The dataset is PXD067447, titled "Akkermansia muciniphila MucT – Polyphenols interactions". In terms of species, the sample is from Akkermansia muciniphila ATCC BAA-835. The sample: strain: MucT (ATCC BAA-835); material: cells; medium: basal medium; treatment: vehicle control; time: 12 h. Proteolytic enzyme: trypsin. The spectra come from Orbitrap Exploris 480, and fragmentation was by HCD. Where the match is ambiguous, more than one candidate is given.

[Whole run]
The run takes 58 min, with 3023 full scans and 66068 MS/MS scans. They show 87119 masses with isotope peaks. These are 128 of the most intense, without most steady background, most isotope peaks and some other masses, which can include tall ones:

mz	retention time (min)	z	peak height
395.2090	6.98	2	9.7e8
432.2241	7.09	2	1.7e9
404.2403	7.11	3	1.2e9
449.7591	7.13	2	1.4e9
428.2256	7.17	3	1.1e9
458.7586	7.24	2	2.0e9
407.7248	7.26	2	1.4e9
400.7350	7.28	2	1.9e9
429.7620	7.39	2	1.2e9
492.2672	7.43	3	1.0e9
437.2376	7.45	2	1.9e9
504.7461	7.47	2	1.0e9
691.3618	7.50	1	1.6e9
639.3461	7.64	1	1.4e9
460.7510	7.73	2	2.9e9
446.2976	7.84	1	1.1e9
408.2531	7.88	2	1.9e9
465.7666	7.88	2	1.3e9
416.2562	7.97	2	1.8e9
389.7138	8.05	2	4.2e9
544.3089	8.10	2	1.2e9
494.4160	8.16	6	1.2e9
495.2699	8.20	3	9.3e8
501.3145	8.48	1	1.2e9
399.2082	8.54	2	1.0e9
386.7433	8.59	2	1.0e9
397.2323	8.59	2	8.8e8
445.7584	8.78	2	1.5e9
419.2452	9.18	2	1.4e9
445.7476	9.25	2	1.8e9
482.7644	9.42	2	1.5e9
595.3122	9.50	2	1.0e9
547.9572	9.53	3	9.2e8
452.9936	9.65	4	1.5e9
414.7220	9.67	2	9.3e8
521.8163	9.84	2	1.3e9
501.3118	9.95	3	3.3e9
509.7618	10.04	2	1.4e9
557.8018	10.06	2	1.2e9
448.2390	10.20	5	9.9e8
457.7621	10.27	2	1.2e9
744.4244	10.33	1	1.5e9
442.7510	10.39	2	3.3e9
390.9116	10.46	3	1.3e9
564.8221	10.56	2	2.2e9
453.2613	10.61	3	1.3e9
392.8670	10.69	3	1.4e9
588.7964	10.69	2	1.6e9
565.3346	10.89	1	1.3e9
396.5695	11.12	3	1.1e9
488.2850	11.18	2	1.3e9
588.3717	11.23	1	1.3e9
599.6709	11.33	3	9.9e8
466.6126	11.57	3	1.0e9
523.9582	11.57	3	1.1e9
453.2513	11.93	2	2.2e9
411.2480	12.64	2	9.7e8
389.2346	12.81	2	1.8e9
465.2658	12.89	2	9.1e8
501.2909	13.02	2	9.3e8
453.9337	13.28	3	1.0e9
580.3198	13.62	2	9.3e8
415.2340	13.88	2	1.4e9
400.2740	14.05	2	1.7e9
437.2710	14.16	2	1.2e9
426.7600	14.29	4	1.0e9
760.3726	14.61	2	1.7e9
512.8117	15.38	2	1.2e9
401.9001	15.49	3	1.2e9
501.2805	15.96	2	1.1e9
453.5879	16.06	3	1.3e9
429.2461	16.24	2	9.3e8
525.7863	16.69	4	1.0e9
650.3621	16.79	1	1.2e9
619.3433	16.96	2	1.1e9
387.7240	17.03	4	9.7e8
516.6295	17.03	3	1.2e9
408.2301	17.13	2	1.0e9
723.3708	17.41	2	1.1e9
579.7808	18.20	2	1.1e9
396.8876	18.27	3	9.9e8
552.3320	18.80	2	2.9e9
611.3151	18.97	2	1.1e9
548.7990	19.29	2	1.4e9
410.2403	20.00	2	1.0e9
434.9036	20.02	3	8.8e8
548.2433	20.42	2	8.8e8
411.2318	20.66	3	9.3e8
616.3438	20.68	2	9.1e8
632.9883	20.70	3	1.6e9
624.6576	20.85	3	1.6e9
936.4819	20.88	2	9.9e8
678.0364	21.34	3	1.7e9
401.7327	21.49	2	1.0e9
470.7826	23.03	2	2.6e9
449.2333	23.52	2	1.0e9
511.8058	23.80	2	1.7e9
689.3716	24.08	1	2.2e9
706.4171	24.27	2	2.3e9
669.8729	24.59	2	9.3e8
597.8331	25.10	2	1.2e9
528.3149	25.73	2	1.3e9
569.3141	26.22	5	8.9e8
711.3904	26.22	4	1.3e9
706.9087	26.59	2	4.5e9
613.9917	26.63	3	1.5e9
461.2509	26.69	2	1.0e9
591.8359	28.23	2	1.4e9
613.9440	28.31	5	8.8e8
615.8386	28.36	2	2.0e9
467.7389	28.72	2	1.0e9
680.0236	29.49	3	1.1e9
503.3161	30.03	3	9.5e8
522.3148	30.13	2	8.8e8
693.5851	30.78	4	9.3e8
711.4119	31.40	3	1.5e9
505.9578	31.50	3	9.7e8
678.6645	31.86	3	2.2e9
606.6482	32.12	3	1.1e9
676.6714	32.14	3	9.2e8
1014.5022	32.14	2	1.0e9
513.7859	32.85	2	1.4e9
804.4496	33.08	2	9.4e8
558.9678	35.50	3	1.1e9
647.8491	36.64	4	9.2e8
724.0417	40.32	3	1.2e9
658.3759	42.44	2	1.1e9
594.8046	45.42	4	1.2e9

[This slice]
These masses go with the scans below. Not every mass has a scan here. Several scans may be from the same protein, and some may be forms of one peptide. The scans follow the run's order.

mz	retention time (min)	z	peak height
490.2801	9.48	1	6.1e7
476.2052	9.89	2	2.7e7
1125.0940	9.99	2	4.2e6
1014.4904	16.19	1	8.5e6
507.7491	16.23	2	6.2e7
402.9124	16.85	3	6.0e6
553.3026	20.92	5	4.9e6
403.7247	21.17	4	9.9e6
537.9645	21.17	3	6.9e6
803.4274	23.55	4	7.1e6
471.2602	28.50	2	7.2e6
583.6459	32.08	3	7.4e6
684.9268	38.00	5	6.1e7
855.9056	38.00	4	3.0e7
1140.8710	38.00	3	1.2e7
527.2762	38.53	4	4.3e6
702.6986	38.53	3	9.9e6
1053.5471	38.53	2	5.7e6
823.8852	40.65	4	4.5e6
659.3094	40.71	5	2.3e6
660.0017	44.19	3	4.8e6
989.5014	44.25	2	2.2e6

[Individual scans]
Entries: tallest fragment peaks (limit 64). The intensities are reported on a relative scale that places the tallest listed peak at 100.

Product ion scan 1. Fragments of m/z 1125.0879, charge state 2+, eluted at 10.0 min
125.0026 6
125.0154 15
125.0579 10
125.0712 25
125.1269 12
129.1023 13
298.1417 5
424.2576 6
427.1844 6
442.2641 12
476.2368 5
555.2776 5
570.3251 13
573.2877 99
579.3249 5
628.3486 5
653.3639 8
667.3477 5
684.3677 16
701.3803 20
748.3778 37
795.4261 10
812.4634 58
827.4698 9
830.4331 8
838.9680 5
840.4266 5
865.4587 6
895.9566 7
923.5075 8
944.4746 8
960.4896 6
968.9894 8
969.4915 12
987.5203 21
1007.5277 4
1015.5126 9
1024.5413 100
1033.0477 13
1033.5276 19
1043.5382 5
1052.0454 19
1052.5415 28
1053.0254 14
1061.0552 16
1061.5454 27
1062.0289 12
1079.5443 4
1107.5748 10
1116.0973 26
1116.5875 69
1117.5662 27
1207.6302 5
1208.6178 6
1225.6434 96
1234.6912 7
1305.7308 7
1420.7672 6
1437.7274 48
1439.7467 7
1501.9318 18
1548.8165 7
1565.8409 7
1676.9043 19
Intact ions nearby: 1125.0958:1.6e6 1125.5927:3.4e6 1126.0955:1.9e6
Proposed peptide: LAKEQNKPDPLANEKPAEEK
Estimated confidence: fairly confident
Other possibilities: none in contention
From: Carboxyl-terminal protease (Amuc_1631, B2UM07)
Fragment ions: b9 (1024.5413), y5 (573.2877), y11 (1225.6434), p-NH3(2+) (1116.5875), b7 (812.4634), y13 (1437.7274), b19(2+) isotope (1052.5415), p-H2O(2+) (1116.0973), b18(2+) (987.5203), y6 (701.3803), b15 (1676.9043), b19(2+) (1052.0454), b6 (684.3677), b5 (570.3251), y18(2+) (1033.0477), y1-H2O (129.1023), b4 (442.2641), y17(2+) isotope (969.4915), b7-NH3 (795.4261), y9 (1015.5126), y17(2+) (968.9894), b12(2+) (653.3639), y7 (830.4331), y8 (944.4746), b11 (1234.6912), b14 (1548.8165), y14 (1565.8409), y16-NH3(2+) (895.9566), b12 (1305.7308), b4-H2O (424.2576), y17-NH3(2+) (960.4896), int. PAEE (427.1844), y11-NH3 (1208.6178), b15(2+) (838.9680), b6-NH3 (667.3477), int. PAE (298.1417), y11-H2O (1207.6302), y4 (476.2368), b19-NH3(2+) (1043.5382), y15(2+) (840.4266), y5-H2O (555.2776), b9-NH3 (1007.5277)

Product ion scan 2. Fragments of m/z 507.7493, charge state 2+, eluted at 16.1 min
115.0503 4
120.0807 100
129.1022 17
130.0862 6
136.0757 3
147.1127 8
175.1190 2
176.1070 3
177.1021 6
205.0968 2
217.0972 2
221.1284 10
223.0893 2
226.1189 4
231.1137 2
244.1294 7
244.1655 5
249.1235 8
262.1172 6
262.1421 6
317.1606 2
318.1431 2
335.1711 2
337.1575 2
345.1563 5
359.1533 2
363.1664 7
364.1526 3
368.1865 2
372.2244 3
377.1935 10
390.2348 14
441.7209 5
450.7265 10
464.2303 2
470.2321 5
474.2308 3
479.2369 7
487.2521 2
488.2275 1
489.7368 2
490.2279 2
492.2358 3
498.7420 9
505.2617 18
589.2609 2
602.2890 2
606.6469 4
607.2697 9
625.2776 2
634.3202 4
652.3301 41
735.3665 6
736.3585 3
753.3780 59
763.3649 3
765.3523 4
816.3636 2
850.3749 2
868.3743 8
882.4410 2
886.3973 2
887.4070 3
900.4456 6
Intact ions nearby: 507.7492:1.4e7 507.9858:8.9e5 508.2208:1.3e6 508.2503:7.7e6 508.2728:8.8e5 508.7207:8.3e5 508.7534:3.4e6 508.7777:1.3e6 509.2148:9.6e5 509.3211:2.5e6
Proposed peptide: GGFTFDKDK
Estimated confidence: confident
Other possibilities: none in contention
From: Carboxyl-terminal protease (Amuc_1631, B2UM07)
Fragment ions: imm F (120.0807), y6 (753.3780), y5 (652.3301), y4 (505.2617), y1-H2O (129.1022), y3 (390.2348), int. FT-CO (221.1284), y7(2+) (450.7265), y6(2+) (377.1935), p-H2O(2+) (498.7420), y1 (147.1127), int. FT (249.1235), y2-H2O (244.1294), y8(2+) (479.2369), b4 (363.1664), b3 (262.1172), y6-H2O (735.3665), y2 (262.1421), int. GF-CO (177.1021), y7 (900.4456), y1-NH3 (130.0862), y8-H2O(2+) (470.2321), y7-H2O(2+) (441.7209), b4-H2O (345.1563), b2 (115.0503), y5-H2O (634.3202), int. TFD (364.1526), y3-H2O (372.2244), y6-NH3 (736.3585), y4-H2O (487.2521), y6-H2O(2+) (368.1865), int. DKD (359.1533), a4 (335.1711), int. FT-H2O (231.1137), int. GF (205.0968), b8-H2O (850.3749), y7-H2O (882.4410)

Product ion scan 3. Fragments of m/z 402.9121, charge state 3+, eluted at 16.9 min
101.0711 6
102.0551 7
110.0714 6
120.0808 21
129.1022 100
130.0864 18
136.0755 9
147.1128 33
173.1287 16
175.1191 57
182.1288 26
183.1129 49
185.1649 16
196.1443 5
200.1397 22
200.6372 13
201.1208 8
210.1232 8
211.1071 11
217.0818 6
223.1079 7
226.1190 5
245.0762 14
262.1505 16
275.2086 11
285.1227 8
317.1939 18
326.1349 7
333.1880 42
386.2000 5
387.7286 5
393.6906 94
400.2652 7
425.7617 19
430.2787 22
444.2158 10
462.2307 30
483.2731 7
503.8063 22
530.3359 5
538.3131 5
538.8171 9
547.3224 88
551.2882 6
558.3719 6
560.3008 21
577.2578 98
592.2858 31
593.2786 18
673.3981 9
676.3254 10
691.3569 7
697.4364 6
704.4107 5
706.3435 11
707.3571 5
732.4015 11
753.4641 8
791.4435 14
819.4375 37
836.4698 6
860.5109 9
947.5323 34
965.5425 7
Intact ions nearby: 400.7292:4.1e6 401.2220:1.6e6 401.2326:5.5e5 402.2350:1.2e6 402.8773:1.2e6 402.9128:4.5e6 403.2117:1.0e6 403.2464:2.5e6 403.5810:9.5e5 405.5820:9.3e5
Proposed peptide: ISYARDLLKK
Estimated confidence: confident
Other possibilities: none in contention
From: Carboxyl-terminal protease (Amuc_1631, B2UM07)
Fragment ions: y1-H2O (129.1022), y9(2+) (547.3224), b2-H2O (183.1129), b7 (819.4375), y1 (147.1128), y8(2+) (503.8063), y1-NH3 (130.0864), a2 (173.1287), a7 (791.4435), y2 (275.2086), imm Y (136.0755), b2 (201.1208), y9-H2O(2+) (538.3131)

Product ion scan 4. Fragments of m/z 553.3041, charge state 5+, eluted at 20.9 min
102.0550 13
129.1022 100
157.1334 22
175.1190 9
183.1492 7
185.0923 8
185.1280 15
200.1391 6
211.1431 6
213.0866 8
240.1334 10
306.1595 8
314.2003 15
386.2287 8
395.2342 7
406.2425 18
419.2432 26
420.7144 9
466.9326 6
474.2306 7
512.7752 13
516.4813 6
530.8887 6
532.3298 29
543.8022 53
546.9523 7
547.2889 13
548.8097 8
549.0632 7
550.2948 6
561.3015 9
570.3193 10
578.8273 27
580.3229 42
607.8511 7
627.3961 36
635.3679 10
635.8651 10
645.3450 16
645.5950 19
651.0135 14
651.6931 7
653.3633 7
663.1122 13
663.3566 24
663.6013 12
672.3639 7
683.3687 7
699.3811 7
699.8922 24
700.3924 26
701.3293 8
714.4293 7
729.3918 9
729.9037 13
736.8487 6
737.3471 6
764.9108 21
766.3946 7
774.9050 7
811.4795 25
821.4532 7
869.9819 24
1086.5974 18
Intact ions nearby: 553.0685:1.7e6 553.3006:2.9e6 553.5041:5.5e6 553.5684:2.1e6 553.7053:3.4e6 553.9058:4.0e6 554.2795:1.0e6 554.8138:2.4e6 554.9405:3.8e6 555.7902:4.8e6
Against scan 1, this peptide measures about 513.32 Da heavier. Recurring here: scan 1's b5 and b12(2+). Shifted by that mass: scan 1's y5 to 1086.5974 (y9 here).
Proposed peptide: LAKEQNKPDPLANEKPAEEKLLMR
Estimated confidence: confident
Other possibilities: none in contention
From: Carboxyl-terminal protease (Amuc_1631, B2UM07)
Fragment ions: y9(2+) (543.8022), y15(3+) (580.3229), y4 (532.3298), y3 (419.2432), y15(2+) (869.9819), a2 (157.1334), y13(2+) (764.9108), y9 (1086.5974), b2 (185.1280), y17(3+) (651.0135), imm E (102.0550), b9(2+) (512.7752), b5 (570.3193), y12(2+) (729.3918), b10(2+) (561.3015), y1 (175.1190), int. PD-CO (185.0923), int. PD (213.0866), y6-H2O(2+) (386.2287), y2 (306.1595), b12(2+) (653.3633), b14(2+) (774.9050), y6(2+) (395.2342), y14(2+) (821.4532), y10(2+) (607.8511), int. PL-CO (183.1492), b14-NH3(2+) (766.3946), y22(5+) (516.4813), int. PL (211.1431), int. AK (200.1391)

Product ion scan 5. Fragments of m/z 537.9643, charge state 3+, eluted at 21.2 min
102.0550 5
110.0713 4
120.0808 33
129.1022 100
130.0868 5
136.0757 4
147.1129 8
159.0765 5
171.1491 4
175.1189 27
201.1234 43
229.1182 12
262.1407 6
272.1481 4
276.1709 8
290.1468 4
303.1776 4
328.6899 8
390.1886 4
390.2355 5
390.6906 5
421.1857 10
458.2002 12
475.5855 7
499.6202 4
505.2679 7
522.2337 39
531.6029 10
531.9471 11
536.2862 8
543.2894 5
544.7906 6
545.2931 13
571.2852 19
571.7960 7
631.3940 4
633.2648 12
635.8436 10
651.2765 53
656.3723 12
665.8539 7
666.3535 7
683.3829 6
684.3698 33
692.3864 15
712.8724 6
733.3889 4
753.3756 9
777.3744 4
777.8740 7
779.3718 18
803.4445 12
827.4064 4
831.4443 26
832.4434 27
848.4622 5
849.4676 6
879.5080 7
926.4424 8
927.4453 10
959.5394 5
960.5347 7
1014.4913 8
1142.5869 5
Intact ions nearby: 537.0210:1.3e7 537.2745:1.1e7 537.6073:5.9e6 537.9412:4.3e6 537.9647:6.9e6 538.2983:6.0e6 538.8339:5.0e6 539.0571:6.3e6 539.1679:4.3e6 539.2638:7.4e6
Against scan 2, the neutral mass is about 597.39 Da heavier. Recurring here: scan 2's y1, y2, y3 and y6.
Proposed peptide: DLLKKGGFTFDKDK
Estimated confidence: confident
Other possibilities: none in contention
From: Carboxyl-terminal protease (Amuc_1631, B2UM07)
Fragment ions: y1-H2O (129.1022), a2 (201.1234), imm F (120.0808), y12(2+) (692.3864), b2 (229.1182), y11(2+) (635.8436), y6 (753.3756), y1 (147.1129), y9 (1014.4913), y10(2+) (571.7960), y12-H2O(2+) (683.3829), y2 (262.1407), y10 (1142.5869), y3 (390.2355), y1-NH3 (130.0868), y13(3+) (499.6202), b13(2+) (733.3889)
Looks chimeric with: GEDRIIFKETMDR, charge 3, m/z 537.27; its peaks: y1 (175.1189), y2 (290.1468), y3 (421.1857), b4 (458.2002), y4 (522.2337), b5 (571.2852), y5 (651.2765), b6 (684.3698), y6 (779.3718), y7 (926.4424)

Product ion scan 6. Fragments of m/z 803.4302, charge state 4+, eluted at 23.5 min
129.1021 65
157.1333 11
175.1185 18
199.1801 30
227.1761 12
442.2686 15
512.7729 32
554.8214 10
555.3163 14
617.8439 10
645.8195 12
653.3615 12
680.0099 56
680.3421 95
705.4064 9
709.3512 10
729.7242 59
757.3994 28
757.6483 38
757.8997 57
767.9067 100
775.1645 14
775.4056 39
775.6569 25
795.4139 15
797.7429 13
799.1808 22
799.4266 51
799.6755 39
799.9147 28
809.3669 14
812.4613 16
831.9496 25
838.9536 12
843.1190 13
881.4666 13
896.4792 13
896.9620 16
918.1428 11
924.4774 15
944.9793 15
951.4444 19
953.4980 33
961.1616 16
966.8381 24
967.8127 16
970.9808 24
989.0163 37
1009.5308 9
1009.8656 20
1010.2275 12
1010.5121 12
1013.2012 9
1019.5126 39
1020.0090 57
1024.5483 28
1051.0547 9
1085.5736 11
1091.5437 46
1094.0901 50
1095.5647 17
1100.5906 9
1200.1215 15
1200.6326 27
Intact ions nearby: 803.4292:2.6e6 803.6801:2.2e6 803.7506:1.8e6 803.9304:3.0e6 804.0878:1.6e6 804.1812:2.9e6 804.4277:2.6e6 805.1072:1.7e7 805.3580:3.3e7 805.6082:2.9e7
Compared with scan 4, the neutral mass is about 448.21 Da heavier. The peaks in common include that scan's b9(2+), b12(2+) and y1. Shifted by that mass, divided by the ion's charge: scan 4's y9(2+) to 767.9067 (y12(2+) here), y10(2+) to 831.9496 (y13(2+) here), y12(2+) to 953.4980 (y15(2+) here), y13(2+) to 989.0163 (y16(2+) here), y15(2+) to 1094.0901 (y18(2+) here).
Proposed peptide: LAKEQNKPDPLANEKPAEEKLLMRYER
Estimated confidence: confident
Other possibilities: none in contention
From: Carboxyl-terminal protease (Amuc_1631, B2UM07)
Fragment ions: y12(2+) (767.9067), y18(3+) (729.7242), y25(4+) 2nd isotope (757.8997), p-NH3(4+) isotope (799.4266), y18(2+) (1094.0901), p-NH3(4+) 2nd isotope (799.6755), y25(4+) isotope (757.6483), y16(2+) (989.0163), y15(2+) (953.4980), b9(2+) (512.7729), b9 (1024.5483), y25(4+) (757.3994), y20(2+) isotope (1200.6326), y13(2+) (831.9496), y24(3+) (966.8381), p-NH3(4+) (799.1808), y25(3+) isotope (1009.8656), y1 (175.1185), b7 (812.4613), y20(2+) (1200.1215), b4 (442.2686), y15-NH3(2+) (944.9793), y26(4+) (775.1645), y14(2+) (896.4792), y21(3+) (843.1190), b12(2+) (653.3615), b15(2+) (838.9536), a2 (157.1333), y18-NH3(2+) (1085.5736), y8(2+) (554.8214), b11(2+) (617.8439), y25(3+) (1009.5308)

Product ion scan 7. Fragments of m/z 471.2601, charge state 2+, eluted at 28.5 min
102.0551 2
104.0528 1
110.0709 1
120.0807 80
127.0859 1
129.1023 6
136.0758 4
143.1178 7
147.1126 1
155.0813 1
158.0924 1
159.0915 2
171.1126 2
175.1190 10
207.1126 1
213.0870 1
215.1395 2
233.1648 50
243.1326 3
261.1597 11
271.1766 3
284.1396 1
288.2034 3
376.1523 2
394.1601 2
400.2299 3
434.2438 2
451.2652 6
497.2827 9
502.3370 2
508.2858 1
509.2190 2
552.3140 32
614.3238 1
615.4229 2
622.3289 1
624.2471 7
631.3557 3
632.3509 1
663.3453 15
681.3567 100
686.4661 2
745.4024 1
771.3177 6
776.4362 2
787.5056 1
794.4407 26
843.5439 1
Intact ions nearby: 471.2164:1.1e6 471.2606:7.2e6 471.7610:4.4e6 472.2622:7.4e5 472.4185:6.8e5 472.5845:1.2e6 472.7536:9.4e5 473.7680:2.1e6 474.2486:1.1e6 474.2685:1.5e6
Proposed peptide: FLETYLR
Estimated confidence: confident
Other possibilities: none in contention
From: Carboxyl-terminal protease (Amuc_1631, B2UM07)
Fragment ions: y5 (681.3567), imm F (120.0807), a2 (233.1648), y4 (552.3140), y6 (794.4407), y5-H2O (663.3453), b2 (261.1597), y1 (175.1190), y3 (451.2652), imm Y (136.0758), y2-NH3 (271.1766), int. LE (243.1326), y2 (288.2034), int. LE-CO (215.1395), int. ETY-H2O (376.1523), y3-NH3 (434.2438), y6-H2O (776.4362), imm E (102.0551), int. ETY (394.1601), y1-NH3 (158.0924)

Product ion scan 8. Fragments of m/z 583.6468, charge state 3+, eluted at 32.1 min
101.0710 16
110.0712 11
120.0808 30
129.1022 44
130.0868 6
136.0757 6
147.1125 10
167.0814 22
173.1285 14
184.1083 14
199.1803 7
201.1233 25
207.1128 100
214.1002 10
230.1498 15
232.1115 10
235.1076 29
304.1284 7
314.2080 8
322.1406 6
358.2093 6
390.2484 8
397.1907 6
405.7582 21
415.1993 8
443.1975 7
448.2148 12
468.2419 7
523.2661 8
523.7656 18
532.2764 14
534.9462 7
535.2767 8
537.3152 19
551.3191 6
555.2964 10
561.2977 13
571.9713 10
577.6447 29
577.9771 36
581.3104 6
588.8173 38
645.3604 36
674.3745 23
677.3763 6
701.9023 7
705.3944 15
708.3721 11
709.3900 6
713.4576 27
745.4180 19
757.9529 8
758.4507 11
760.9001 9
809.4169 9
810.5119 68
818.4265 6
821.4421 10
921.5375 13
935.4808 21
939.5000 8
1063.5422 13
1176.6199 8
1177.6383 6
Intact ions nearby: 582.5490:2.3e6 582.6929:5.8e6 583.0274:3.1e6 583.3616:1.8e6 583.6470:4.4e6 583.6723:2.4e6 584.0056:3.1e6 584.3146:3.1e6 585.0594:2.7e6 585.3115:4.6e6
Proposed peptide: QMSLLLQNFHFSRK
Estimated confidence: confident
Other possibilities: none in contention
From: Carboxyl-terminal protease (Amuc_1631, B2UM07)
Fragment ions: int. FS-CO (207.1128), y1-H2O (129.1022), y9(2+) (588.8173), y10(2+) (645.3604), p-NH3(3+) (577.9771), imm F (120.0808), int. FS (235.1076), p-H2O(3+) (577.6447), int. SL (201.1233), y5 (674.3745), y7 (935.4808), y12(2+) (745.4180), y4 (537.3152), y8-NH3(2+) (523.7656), a1 (101.0710), int. SL-CO (173.1285), y8(2+) (532.2764), y8 (1063.5422), imm H (110.0712), y6 (821.4421), b5-H2O (555.2964), a2 (232.1115), y1 (147.1125), int. SLL (314.2080), y8-H2O(2+) (523.2661), y9 (1176.6199), y3 (390.2484), b4-NH3 (443.1975), y7(2+) (468.2419), y11(2+) (701.9023), y1-NH3 (130.0868)

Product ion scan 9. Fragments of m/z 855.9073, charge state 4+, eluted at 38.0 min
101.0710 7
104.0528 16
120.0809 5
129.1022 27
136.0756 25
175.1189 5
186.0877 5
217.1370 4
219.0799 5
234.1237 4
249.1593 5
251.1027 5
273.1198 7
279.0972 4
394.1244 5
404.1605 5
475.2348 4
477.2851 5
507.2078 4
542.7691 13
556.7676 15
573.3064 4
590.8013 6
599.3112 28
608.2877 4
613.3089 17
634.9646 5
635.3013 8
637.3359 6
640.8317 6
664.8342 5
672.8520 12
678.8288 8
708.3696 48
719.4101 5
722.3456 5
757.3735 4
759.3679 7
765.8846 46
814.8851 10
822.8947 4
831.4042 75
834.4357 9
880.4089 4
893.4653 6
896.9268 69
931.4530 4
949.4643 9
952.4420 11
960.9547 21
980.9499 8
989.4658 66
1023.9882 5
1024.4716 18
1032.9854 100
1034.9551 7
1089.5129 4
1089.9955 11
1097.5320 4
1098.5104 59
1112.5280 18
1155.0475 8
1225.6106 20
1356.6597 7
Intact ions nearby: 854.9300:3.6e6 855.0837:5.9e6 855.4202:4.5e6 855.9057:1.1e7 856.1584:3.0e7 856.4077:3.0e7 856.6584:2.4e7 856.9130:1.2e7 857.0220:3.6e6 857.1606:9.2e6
Proposed peptide: KYGKELDDYLMSGQMMDAAQAMHALYRQR
Estimated confidence: confident
Other possibilities: none in contention
From: Carboxyl-terminal protease (Amuc_1631, B2UM07)
Fragment ions: y18(2+) (1032.9854), y14(2+) (831.4042), y15(2+) (896.9268), y17(2+) (989.4658), y19(2+) (1098.5104), y12(2+) (708.3696), y13(2+) (765.8846), imm Y (136.0756), y16(2+) (960.9547), b10 (1225.6106), y18-NH3(2+) (1024.4716), b9 (1112.5280), b10(2+) (613.3089), imm M (104.0528), b9(2+) (556.7676), y11(2+) (672.8520), y16-NH3(2+) (952.4420), y19-NH3(2+) (1089.9955), b14(2+) (814.8851), b8 (949.4643), b7 (834.4357), y17-NH3(2+) (980.9499), b11(2+) (678.8288), y20(2+) (1155.0475), b11 (1356.6597), imm Q (101.0710), int. SGQ (273.1198), y10(2+) (637.3359), b6 (719.4101), y1 (175.1189), int. DY-CO (251.1027), b12(2+) (722.3456), int. MSGQ (404.1605), int. GQ (186.0877), int. MS (219.0799), b4 (477.2851), int. DDY (394.1244), b8(2+) (475.2348), int. DY (279.0972), b8-H2O (931.4530), int. LDDY (507.2078), y13-NH3(2+) (757.3735), b15(2+) (880.4089), y14-NH3(2+) (822.8947), y9(2+) (573.3064)

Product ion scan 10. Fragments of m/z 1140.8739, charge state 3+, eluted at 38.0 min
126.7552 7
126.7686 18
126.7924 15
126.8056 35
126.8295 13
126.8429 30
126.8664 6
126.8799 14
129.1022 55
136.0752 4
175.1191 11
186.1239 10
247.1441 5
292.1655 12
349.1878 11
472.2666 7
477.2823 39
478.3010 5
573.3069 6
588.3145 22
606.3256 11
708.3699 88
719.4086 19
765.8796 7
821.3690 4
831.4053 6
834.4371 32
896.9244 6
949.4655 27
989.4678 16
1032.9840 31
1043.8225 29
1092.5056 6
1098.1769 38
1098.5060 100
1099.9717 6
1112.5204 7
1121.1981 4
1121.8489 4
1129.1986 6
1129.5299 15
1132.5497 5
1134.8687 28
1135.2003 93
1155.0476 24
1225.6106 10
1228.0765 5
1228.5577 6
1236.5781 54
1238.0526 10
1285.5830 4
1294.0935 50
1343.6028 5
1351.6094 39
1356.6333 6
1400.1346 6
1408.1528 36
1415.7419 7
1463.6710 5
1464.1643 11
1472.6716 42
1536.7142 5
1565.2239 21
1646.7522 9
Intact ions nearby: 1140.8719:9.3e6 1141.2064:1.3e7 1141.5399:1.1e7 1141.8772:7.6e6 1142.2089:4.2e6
The same neutral mass as scan 9, at another charge and at about the same time. Shared peaks include scan 9's y12(2+), y13(2+), y14(2+), y15(2+), y17(2+), y18(2+), y19(2+) and y20(2+).
Proposed peptide: KYGKELDDYLMSGQMMDAAQAMHALYRQR
Estimated confidence: confident
Other possibilities: none in contention
From: Carboxyl-terminal protease (Amuc_1631, B2UM07)
Fragment ions: y19(2+) (1098.5060), p-NH3(3+) (1135.2003), y12(2+) (708.3699), y21(2+) (1236.5781), y22(2+) (1294.0935), y25(2+) (1472.6716), y23(2+) (1351.6094), b4 (477.2823), y28(3+) (1098.1769), y24(2+) (1408.1528), b7 (834.4371), y18(2+) (1032.9840), y27(3+) (1043.8225), p-H2O(3+) (1134.8687), b8 (949.4655), y20(2+) (1155.0476), b5-H2O (588.3145), y27(2+) (1565.2239), b6 (719.4086), y17(2+) (989.4678), b2 (292.1655), b3 (349.1878), y1 (175.1191), y25-NH3(2+) (1464.1643), b5 (606.3256), int. GK (186.1239), b10 (1225.6106), y28(2+) (1646.7522), y7(2+) (472.2666), y12 (1415.7419), b9 (1112.5204), y13(2+) (765.8796), y9(2+) (573.3069), y15(2+) (896.9244), b25(2+) (1400.1346), y14(2+) (831.4053), y25-H2O(2+) (1463.6710), b24(2+) (1343.6028), y26(2+) (1536.7142), y21-NH3(2+) (1228.0765), imm Y (136.0752), y22-NH3(2+) (1285.5830)

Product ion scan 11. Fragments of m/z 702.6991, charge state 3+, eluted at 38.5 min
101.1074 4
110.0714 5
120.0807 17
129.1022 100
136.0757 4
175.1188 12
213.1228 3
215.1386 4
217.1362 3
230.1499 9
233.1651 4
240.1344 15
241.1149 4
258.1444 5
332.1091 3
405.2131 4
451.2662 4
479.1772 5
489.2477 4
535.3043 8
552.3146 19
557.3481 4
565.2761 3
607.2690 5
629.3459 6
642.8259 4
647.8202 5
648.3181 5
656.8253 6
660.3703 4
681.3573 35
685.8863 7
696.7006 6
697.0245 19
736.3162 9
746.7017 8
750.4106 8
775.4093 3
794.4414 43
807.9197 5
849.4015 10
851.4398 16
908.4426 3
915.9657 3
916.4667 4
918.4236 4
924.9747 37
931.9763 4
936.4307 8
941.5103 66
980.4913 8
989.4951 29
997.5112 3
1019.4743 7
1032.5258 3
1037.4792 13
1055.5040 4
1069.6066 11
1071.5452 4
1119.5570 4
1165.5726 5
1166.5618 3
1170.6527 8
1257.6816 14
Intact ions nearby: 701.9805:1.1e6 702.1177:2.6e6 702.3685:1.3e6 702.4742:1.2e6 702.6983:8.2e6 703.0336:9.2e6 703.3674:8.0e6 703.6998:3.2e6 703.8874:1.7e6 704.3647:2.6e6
Against scan 7, the neutral mass is about 1164.57 Da heavier. Recurring here: that scan's y1, y3, y4, y5 and y6.
Proposed peptide: KEFSDELSTKFLETYLR
Estimated confidence: confident
Other possibilities: none in contention
From: Carboxyl-terminal protease (Amuc_1631, B2UM07)
Fragment ions: y7 (941.5103), y6 (794.4414), y15(2+) (924.9747), y5 (681.3573), y16(2+) (989.4951), p-NH3(3+) (697.0245), y4 (552.3146), imm F (120.0807), y14(2+) (851.4398), b2-H2O (240.1344), y10 (1257.6816), b9 (1037.4792), y1 (175.1188), y8 (1069.6066), b7 (849.4015), b6 (736.3162), a2 (230.1499), y9 (1170.6527), b8 (936.4307), y8(2+) (535.3043), y12(2+) (750.4106), y16-H2O(2+) (980.4913), y11(2+) (685.8863), b9-H2O (1019.4743), y10(2+) (629.3459), b11(2+) (656.8253), p-H2O(3+) (696.7006), b5 (607.2690), int. EFSD (479.1772), b11-NH3(2+) (648.3181), b10 (1165.5726), b2 (258.1444), y13(2+) (807.9197), b11-H2O(2+) (647.8202), y3 (451.2662), y15-NH3(2+) (916.4667), imm Y (136.0757), b8-H2O (918.4236), b3 (405.2131), a1 (101.1074), y15-H2O(2+) (915.9657), a8 (908.4426), int. SDE (332.1091)

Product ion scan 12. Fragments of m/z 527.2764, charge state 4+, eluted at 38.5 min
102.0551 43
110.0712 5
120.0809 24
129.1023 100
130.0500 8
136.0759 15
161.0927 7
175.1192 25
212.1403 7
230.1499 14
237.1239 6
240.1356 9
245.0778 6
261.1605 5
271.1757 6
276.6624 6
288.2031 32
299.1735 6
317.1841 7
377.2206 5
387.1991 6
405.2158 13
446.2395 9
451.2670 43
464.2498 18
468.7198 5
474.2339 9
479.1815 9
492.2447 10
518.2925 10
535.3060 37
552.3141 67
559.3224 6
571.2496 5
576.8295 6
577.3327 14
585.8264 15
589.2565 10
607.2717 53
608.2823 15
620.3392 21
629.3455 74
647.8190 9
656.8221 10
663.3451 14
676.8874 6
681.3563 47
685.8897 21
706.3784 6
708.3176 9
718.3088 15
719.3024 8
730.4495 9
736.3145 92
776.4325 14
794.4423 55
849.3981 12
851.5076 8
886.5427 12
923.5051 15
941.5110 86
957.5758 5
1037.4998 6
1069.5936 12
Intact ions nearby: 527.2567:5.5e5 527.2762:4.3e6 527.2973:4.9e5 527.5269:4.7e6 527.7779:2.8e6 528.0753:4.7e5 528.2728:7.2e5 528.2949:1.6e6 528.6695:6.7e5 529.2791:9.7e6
Same neutral mass as scan 11, in a different charge state and at about the same time. The peaks in common include that scan's y3, y4, y5, y6, y7, y8(2+), y10(2+) and y11(2+).
Proposed peptide: KEFSDELSTKFLETYLR
Estimated confidence: confident
Other possibilities: none in contention
From: Carboxyl-terminal protease (Amuc_1631, B2UM07)
Fragment ions: b6 (736.3145), y7 (941.5110), y10(2+) (629.3455), y4 (552.3141), y6 (794.4423), b5 (607.2717), y5 (681.3563), y3 (451.2670), imm E (102.0551), y8(2+) (535.3060), y2 (288.2031), y1 (175.1192), imm F (120.0809), y10-H2O(2+) (620.3392), y11(2+) (685.8897), a4 (464.2498), y7-H2O (923.5051), imm Y (136.0759), y9(2+) (585.8264), b6-H2O (718.3088), a2 (230.1499), y5-H2O (663.3451), y6-H2O (776.4325), b3 (405.2158), b7 (849.3981), b11(2+) (656.8221), b5-H2O (589.2565), b4 (492.2447), b4-H2O (474.2339), a6 (708.3176), b2-H2O (240.1356), b11-H2O(2+) (647.8190), int. STK (317.1841), y4(2+) (276.6624), y9-H2O(2+) (576.8295), int. STK-H2O (299.1735), y11-H2O(2+) (676.8874), int. DE (245.0778), y2-NH3 (271.1757), b3-H2O (387.1991), a3 (377.2206), int. FL (261.1605), b8(2+) (468.7198)

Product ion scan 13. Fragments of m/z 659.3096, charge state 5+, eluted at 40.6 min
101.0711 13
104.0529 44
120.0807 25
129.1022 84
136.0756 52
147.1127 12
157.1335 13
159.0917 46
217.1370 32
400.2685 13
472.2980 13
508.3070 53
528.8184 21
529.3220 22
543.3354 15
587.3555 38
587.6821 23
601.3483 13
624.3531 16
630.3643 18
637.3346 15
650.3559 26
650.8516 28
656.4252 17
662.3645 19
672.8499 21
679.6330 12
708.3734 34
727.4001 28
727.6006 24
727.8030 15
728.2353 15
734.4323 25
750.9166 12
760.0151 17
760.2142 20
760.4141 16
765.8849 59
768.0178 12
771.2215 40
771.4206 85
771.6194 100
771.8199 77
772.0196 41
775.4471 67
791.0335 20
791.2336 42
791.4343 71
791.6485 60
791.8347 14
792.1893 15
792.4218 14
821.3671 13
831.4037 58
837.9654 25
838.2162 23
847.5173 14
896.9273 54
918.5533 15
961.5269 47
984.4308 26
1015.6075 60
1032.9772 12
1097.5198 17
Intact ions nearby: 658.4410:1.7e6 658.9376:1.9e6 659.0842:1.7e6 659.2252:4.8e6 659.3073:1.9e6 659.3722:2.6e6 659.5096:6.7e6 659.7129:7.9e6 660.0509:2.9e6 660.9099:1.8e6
Relative to scan 10, the neutral mass is about 128.09 Da lighter. Shared peaks include that scan's y12(2+), y13(2+), y14(2+), y15(2+) and y18(2+). Moved by the same mass: that scan's b8 to 821.3671 (b7 here), b9 to 984.4308 (b8 here), b10 to 1097.5198 (b9 here).
Proposed peptide: YGKELDDYLMSGQMMDAAQAMHALYRQR
Estimated confidence: fairly confident
Other possibilities: none in contention
From: Carboxyl-terminal protease (Amuc_1631, B2UM07)
Fragment ions: y13(2+) (765.8849), y14(2+) (831.4037), y15(2+) (896.9273), imm Y (136.0756), imm M (104.0529), y12(2+) (708.3734), b8 (984.4308), y11(2+) (672.8499), b9 (1097.5198), y10(2+) (637.3346), b7 (821.3671), imm Q (101.0711), y18(2+) (1032.9772)
Looks chimeric with: SRYAAILWPALFGINKR, charge 3, m/z 659.38; its peaks: b6 (662.3645), y6 (734.4323), b7 (775.4471), y7 (847.5173), y8 (918.5533), b8 (961.5269), y9 (1015.6075)

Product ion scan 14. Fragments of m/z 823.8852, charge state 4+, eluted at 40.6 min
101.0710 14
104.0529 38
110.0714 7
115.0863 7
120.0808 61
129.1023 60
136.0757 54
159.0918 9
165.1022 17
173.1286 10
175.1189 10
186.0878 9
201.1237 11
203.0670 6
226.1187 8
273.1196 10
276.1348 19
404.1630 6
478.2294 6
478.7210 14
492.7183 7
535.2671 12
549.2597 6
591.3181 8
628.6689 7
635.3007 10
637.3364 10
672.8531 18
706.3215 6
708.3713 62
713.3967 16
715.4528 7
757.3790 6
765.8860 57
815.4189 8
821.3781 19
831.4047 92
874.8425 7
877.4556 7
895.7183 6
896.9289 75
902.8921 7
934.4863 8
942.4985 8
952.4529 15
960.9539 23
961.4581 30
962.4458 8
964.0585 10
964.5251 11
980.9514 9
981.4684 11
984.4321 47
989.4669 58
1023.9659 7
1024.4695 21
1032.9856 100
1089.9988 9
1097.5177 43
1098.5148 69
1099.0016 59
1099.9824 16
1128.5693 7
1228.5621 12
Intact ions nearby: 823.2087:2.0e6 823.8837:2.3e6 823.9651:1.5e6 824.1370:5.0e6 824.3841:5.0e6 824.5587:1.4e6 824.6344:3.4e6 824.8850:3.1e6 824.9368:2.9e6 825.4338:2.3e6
Same neutral mass as scan 13, at another charge and at about the same time. The peaks in common include that scan's b9, y10(2+), y11(2+), y12(2+), y13(2+), y14(2+), y15(2+) and y18(2+).
Proposed peptide: YGKELDDYLMSGQMMDAAQAMHALYRQR
Estimated confidence: confident
Other possibilities: none in contention
From: Carboxyl-terminal protease (Amuc_1631, B2UM07)
Fragment ions: y18(2+) (1032.9856), y14(2+) (831.4047), y15(2+) (896.9289), y19(2+) (1098.5148), y12(2+) (708.3713), y17(2+) (989.4669), y13(2+) (765.8860), imm Y (136.0757), b8 (984.4321), b9 (1097.5177), imm M (104.0529), y16(2+) isotope (961.4581), y16(2+) (960.9539), y18-NH3(2+) (1024.4695), b7 (821.3781), y11(2+) (672.8531), y16-NH3(2+) (952.4529), imm Q (101.0710), b10 (1228.5621), y1 (175.1189), int. SGQ (273.1196), y10(2+) (637.3364), int. GQ (186.0878), y17-NH3(2+) (980.9514), y19-NH3(2+) (1089.9988), b5 (591.3181), imm H (110.0714), y9-NH3 (1128.5693), y18-H2O(2+) (1023.9659), b8(2+) (492.7183), b9(2+) (549.2597), int. MSGQ (404.1630), y13-NH3(2+) (757.3790), b4 (478.2294)

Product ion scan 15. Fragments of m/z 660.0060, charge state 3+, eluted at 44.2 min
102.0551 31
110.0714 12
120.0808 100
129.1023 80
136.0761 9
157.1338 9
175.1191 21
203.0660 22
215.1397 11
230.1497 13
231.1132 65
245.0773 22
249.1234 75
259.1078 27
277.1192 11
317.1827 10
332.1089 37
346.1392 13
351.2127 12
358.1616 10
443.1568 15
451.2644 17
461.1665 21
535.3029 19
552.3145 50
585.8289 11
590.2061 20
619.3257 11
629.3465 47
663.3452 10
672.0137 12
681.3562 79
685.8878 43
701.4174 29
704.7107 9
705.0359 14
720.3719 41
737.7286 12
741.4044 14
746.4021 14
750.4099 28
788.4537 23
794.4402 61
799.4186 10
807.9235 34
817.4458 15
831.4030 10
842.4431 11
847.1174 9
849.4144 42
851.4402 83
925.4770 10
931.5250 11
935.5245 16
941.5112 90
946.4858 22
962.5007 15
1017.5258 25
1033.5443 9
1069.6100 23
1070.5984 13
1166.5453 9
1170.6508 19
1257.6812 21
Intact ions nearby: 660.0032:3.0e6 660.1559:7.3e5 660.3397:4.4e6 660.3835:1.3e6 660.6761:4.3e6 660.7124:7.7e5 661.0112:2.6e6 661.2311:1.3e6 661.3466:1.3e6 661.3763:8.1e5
Against scan 11, this peptide measures about 128.08 Da lighter. Recurring here: that scan's y8(2+), y9, y10, y10(2+), y11(2+), y12(2+), y13(2+) and y14(2+).
Proposed peptide: EFSDELSTKFLETYLR
Estimated confidence: fairly confident
Other possibilities: none in contention
From: Carboxyl-terminal protease (Amuc_1631, B2UM07)
Fragment ions: imm F (120.0808), y7 (941.5112), y14(2+) (851.4402), y5 (681.3562), a2 (249.1234), y6 (794.4402), y4 (552.3145), y10(2+) (629.3465), y11(2+) (685.8878), int. SDE (332.1089), y13(2+) (807.9235), a1 (102.0551), y12(2+) (750.4099), b2-H2O (259.1078), y8 (1069.6100), int. DE (245.0773), int. SD (203.0660), y10 (1257.6812), b4-H2O (461.1665), y1 (175.1191), b5-H2O (590.2061), y8(2+) (535.3029), y9 (1170.6508), y3 (451.2644), y12-H2O(2+) (741.4044), int. TK (230.1497), b3-H2O (346.1392), y9(2+) (585.8289), b2 (277.1192), y5-H2O (663.3452), int. DEL (358.1616), int. STK (317.1827), imm Y (136.0761), b10-H2O (1166.5453)
Looks chimeric with: LDFNKVLTLFSPISKEK, charge 3, m/z 660.38; its peaks: y6 (701.4174), y7 (788.4537), b8 (931.5250), y8 (935.5245)

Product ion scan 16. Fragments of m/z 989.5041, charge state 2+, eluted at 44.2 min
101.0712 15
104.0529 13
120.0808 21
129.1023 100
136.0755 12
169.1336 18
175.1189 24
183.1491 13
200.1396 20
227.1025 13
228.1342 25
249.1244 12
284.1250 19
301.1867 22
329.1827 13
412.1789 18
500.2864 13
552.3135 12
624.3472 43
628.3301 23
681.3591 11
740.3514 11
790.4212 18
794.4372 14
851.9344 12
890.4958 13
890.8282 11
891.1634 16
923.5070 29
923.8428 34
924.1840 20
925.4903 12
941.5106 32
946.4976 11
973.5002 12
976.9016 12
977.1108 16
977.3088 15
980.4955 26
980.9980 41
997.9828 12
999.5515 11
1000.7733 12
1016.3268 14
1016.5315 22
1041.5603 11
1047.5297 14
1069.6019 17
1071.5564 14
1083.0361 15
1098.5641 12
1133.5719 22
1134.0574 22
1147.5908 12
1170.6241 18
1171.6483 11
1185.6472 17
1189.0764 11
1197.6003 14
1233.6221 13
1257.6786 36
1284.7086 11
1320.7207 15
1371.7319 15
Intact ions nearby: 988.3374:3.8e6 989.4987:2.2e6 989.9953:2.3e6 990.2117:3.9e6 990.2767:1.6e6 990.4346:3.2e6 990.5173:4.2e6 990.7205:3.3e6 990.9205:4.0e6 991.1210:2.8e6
The same neutral mass as scan 15, in a different charge state and at about the same time. Shared peaks include that scan's y1, y4, y5, y6, y7, y8 and y10.
Proposed peptide: EFSDELSTKFLETYLR
Estimated confidence: fairly confident
Other possibilities: none in contention
From: Carboxyl-terminal protease (Amuc_1631, B2UM07)
Fragment ions: p-H2O(2+) isotope (980.9980), y10 (1257.6786), y7 (941.5106), y7-H2O (923.5070), p-H2O(2+) (980.4955), y1 (175.1189), imm F (120.0808), y8 (1069.6019), y6 (794.4372), a2 (249.1244), y4 (552.3135), imm Y (136.0755), y5 (681.3591)

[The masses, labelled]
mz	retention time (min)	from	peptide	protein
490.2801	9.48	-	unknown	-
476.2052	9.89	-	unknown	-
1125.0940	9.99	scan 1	LAKEQNKPDPLANEKPAEEK	Carboxyl-terminal protease (B2UM07)
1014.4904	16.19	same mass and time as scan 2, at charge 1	GGFTFDKDK	Carboxyl-terminal protease (B2UM07)
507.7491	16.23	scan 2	GGFTFDKDK	Carboxyl-terminal protease (B2UM07)
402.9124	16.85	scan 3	ISYARDLLKK	Carboxyl-terminal protease (B2UM07)
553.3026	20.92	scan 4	LAKEQNKPDPLANEKPAEEKLLMR	Carboxyl-terminal protease (B2UM07)
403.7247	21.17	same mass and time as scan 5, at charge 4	DLLKKGGFTFDKDK	Carboxyl-terminal protease (B2UM07)
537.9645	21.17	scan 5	DLLKKGGFTFDKDK	Carboxyl-terminal protease (B2UM07)
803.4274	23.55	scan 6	LAKEQNKPDPLANEKPAEEKLLMRYER	Carboxyl-terminal protease (B2UM07)
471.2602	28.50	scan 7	FLETYLR	Carboxyl-terminal protease (B2UM07)
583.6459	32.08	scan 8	QMSLLLQNFHFSRK	Carboxyl-terminal protease (B2UM07)
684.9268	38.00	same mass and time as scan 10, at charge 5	KYGKELDDYLMSGQMMDAAQAMHALYRQR	Carboxyl-terminal protease (B2UM07)
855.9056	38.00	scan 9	KYGKELDDYLMSGQMMDAAQAMHALYRQR	Carboxyl-terminal protease (B2UM07)
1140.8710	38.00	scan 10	KYGKELDDYLMSGQMMDAAQAMHALYRQR	Carboxyl-terminal protease (B2UM07)
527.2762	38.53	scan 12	KEFSDELSTKFLETYLR	Carboxyl-terminal protease (B2UM07)
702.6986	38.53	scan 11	KEFSDELSTKFLETYLR	Carboxyl-terminal protease (B2UM07)
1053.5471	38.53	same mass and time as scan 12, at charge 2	KEFSDELSTKFLETYLR	Carboxyl-terminal protease (B2UM07)
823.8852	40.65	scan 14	YGKELDDYLMSGQMMDAAQAMHALYRQR	Carboxyl-terminal protease (B2UM07)
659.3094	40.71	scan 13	YGKELDDYLMSGQMMDAAQAMHALYRQR	Carboxyl-terminal protease (B2UM07)
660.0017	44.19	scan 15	EFSDELSTKFLETYLR	Carboxyl-terminal protease (B2UM07)
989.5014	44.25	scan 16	EFSDELSTKFLETYLR	Carboxyl-terminal protease (B2UM07)

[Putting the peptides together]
- Scans 1, 2, 3, 4, 5, 6, 7, 8, 9, 10, 11, 12, 13, 14, 15 and 16: 12 peptides of Carboxyl-terminal protease (Amuc_1631, B2UM07). These scans cover residues 47-76, 96-124, 129-147 and 191-217 of its 748 residues.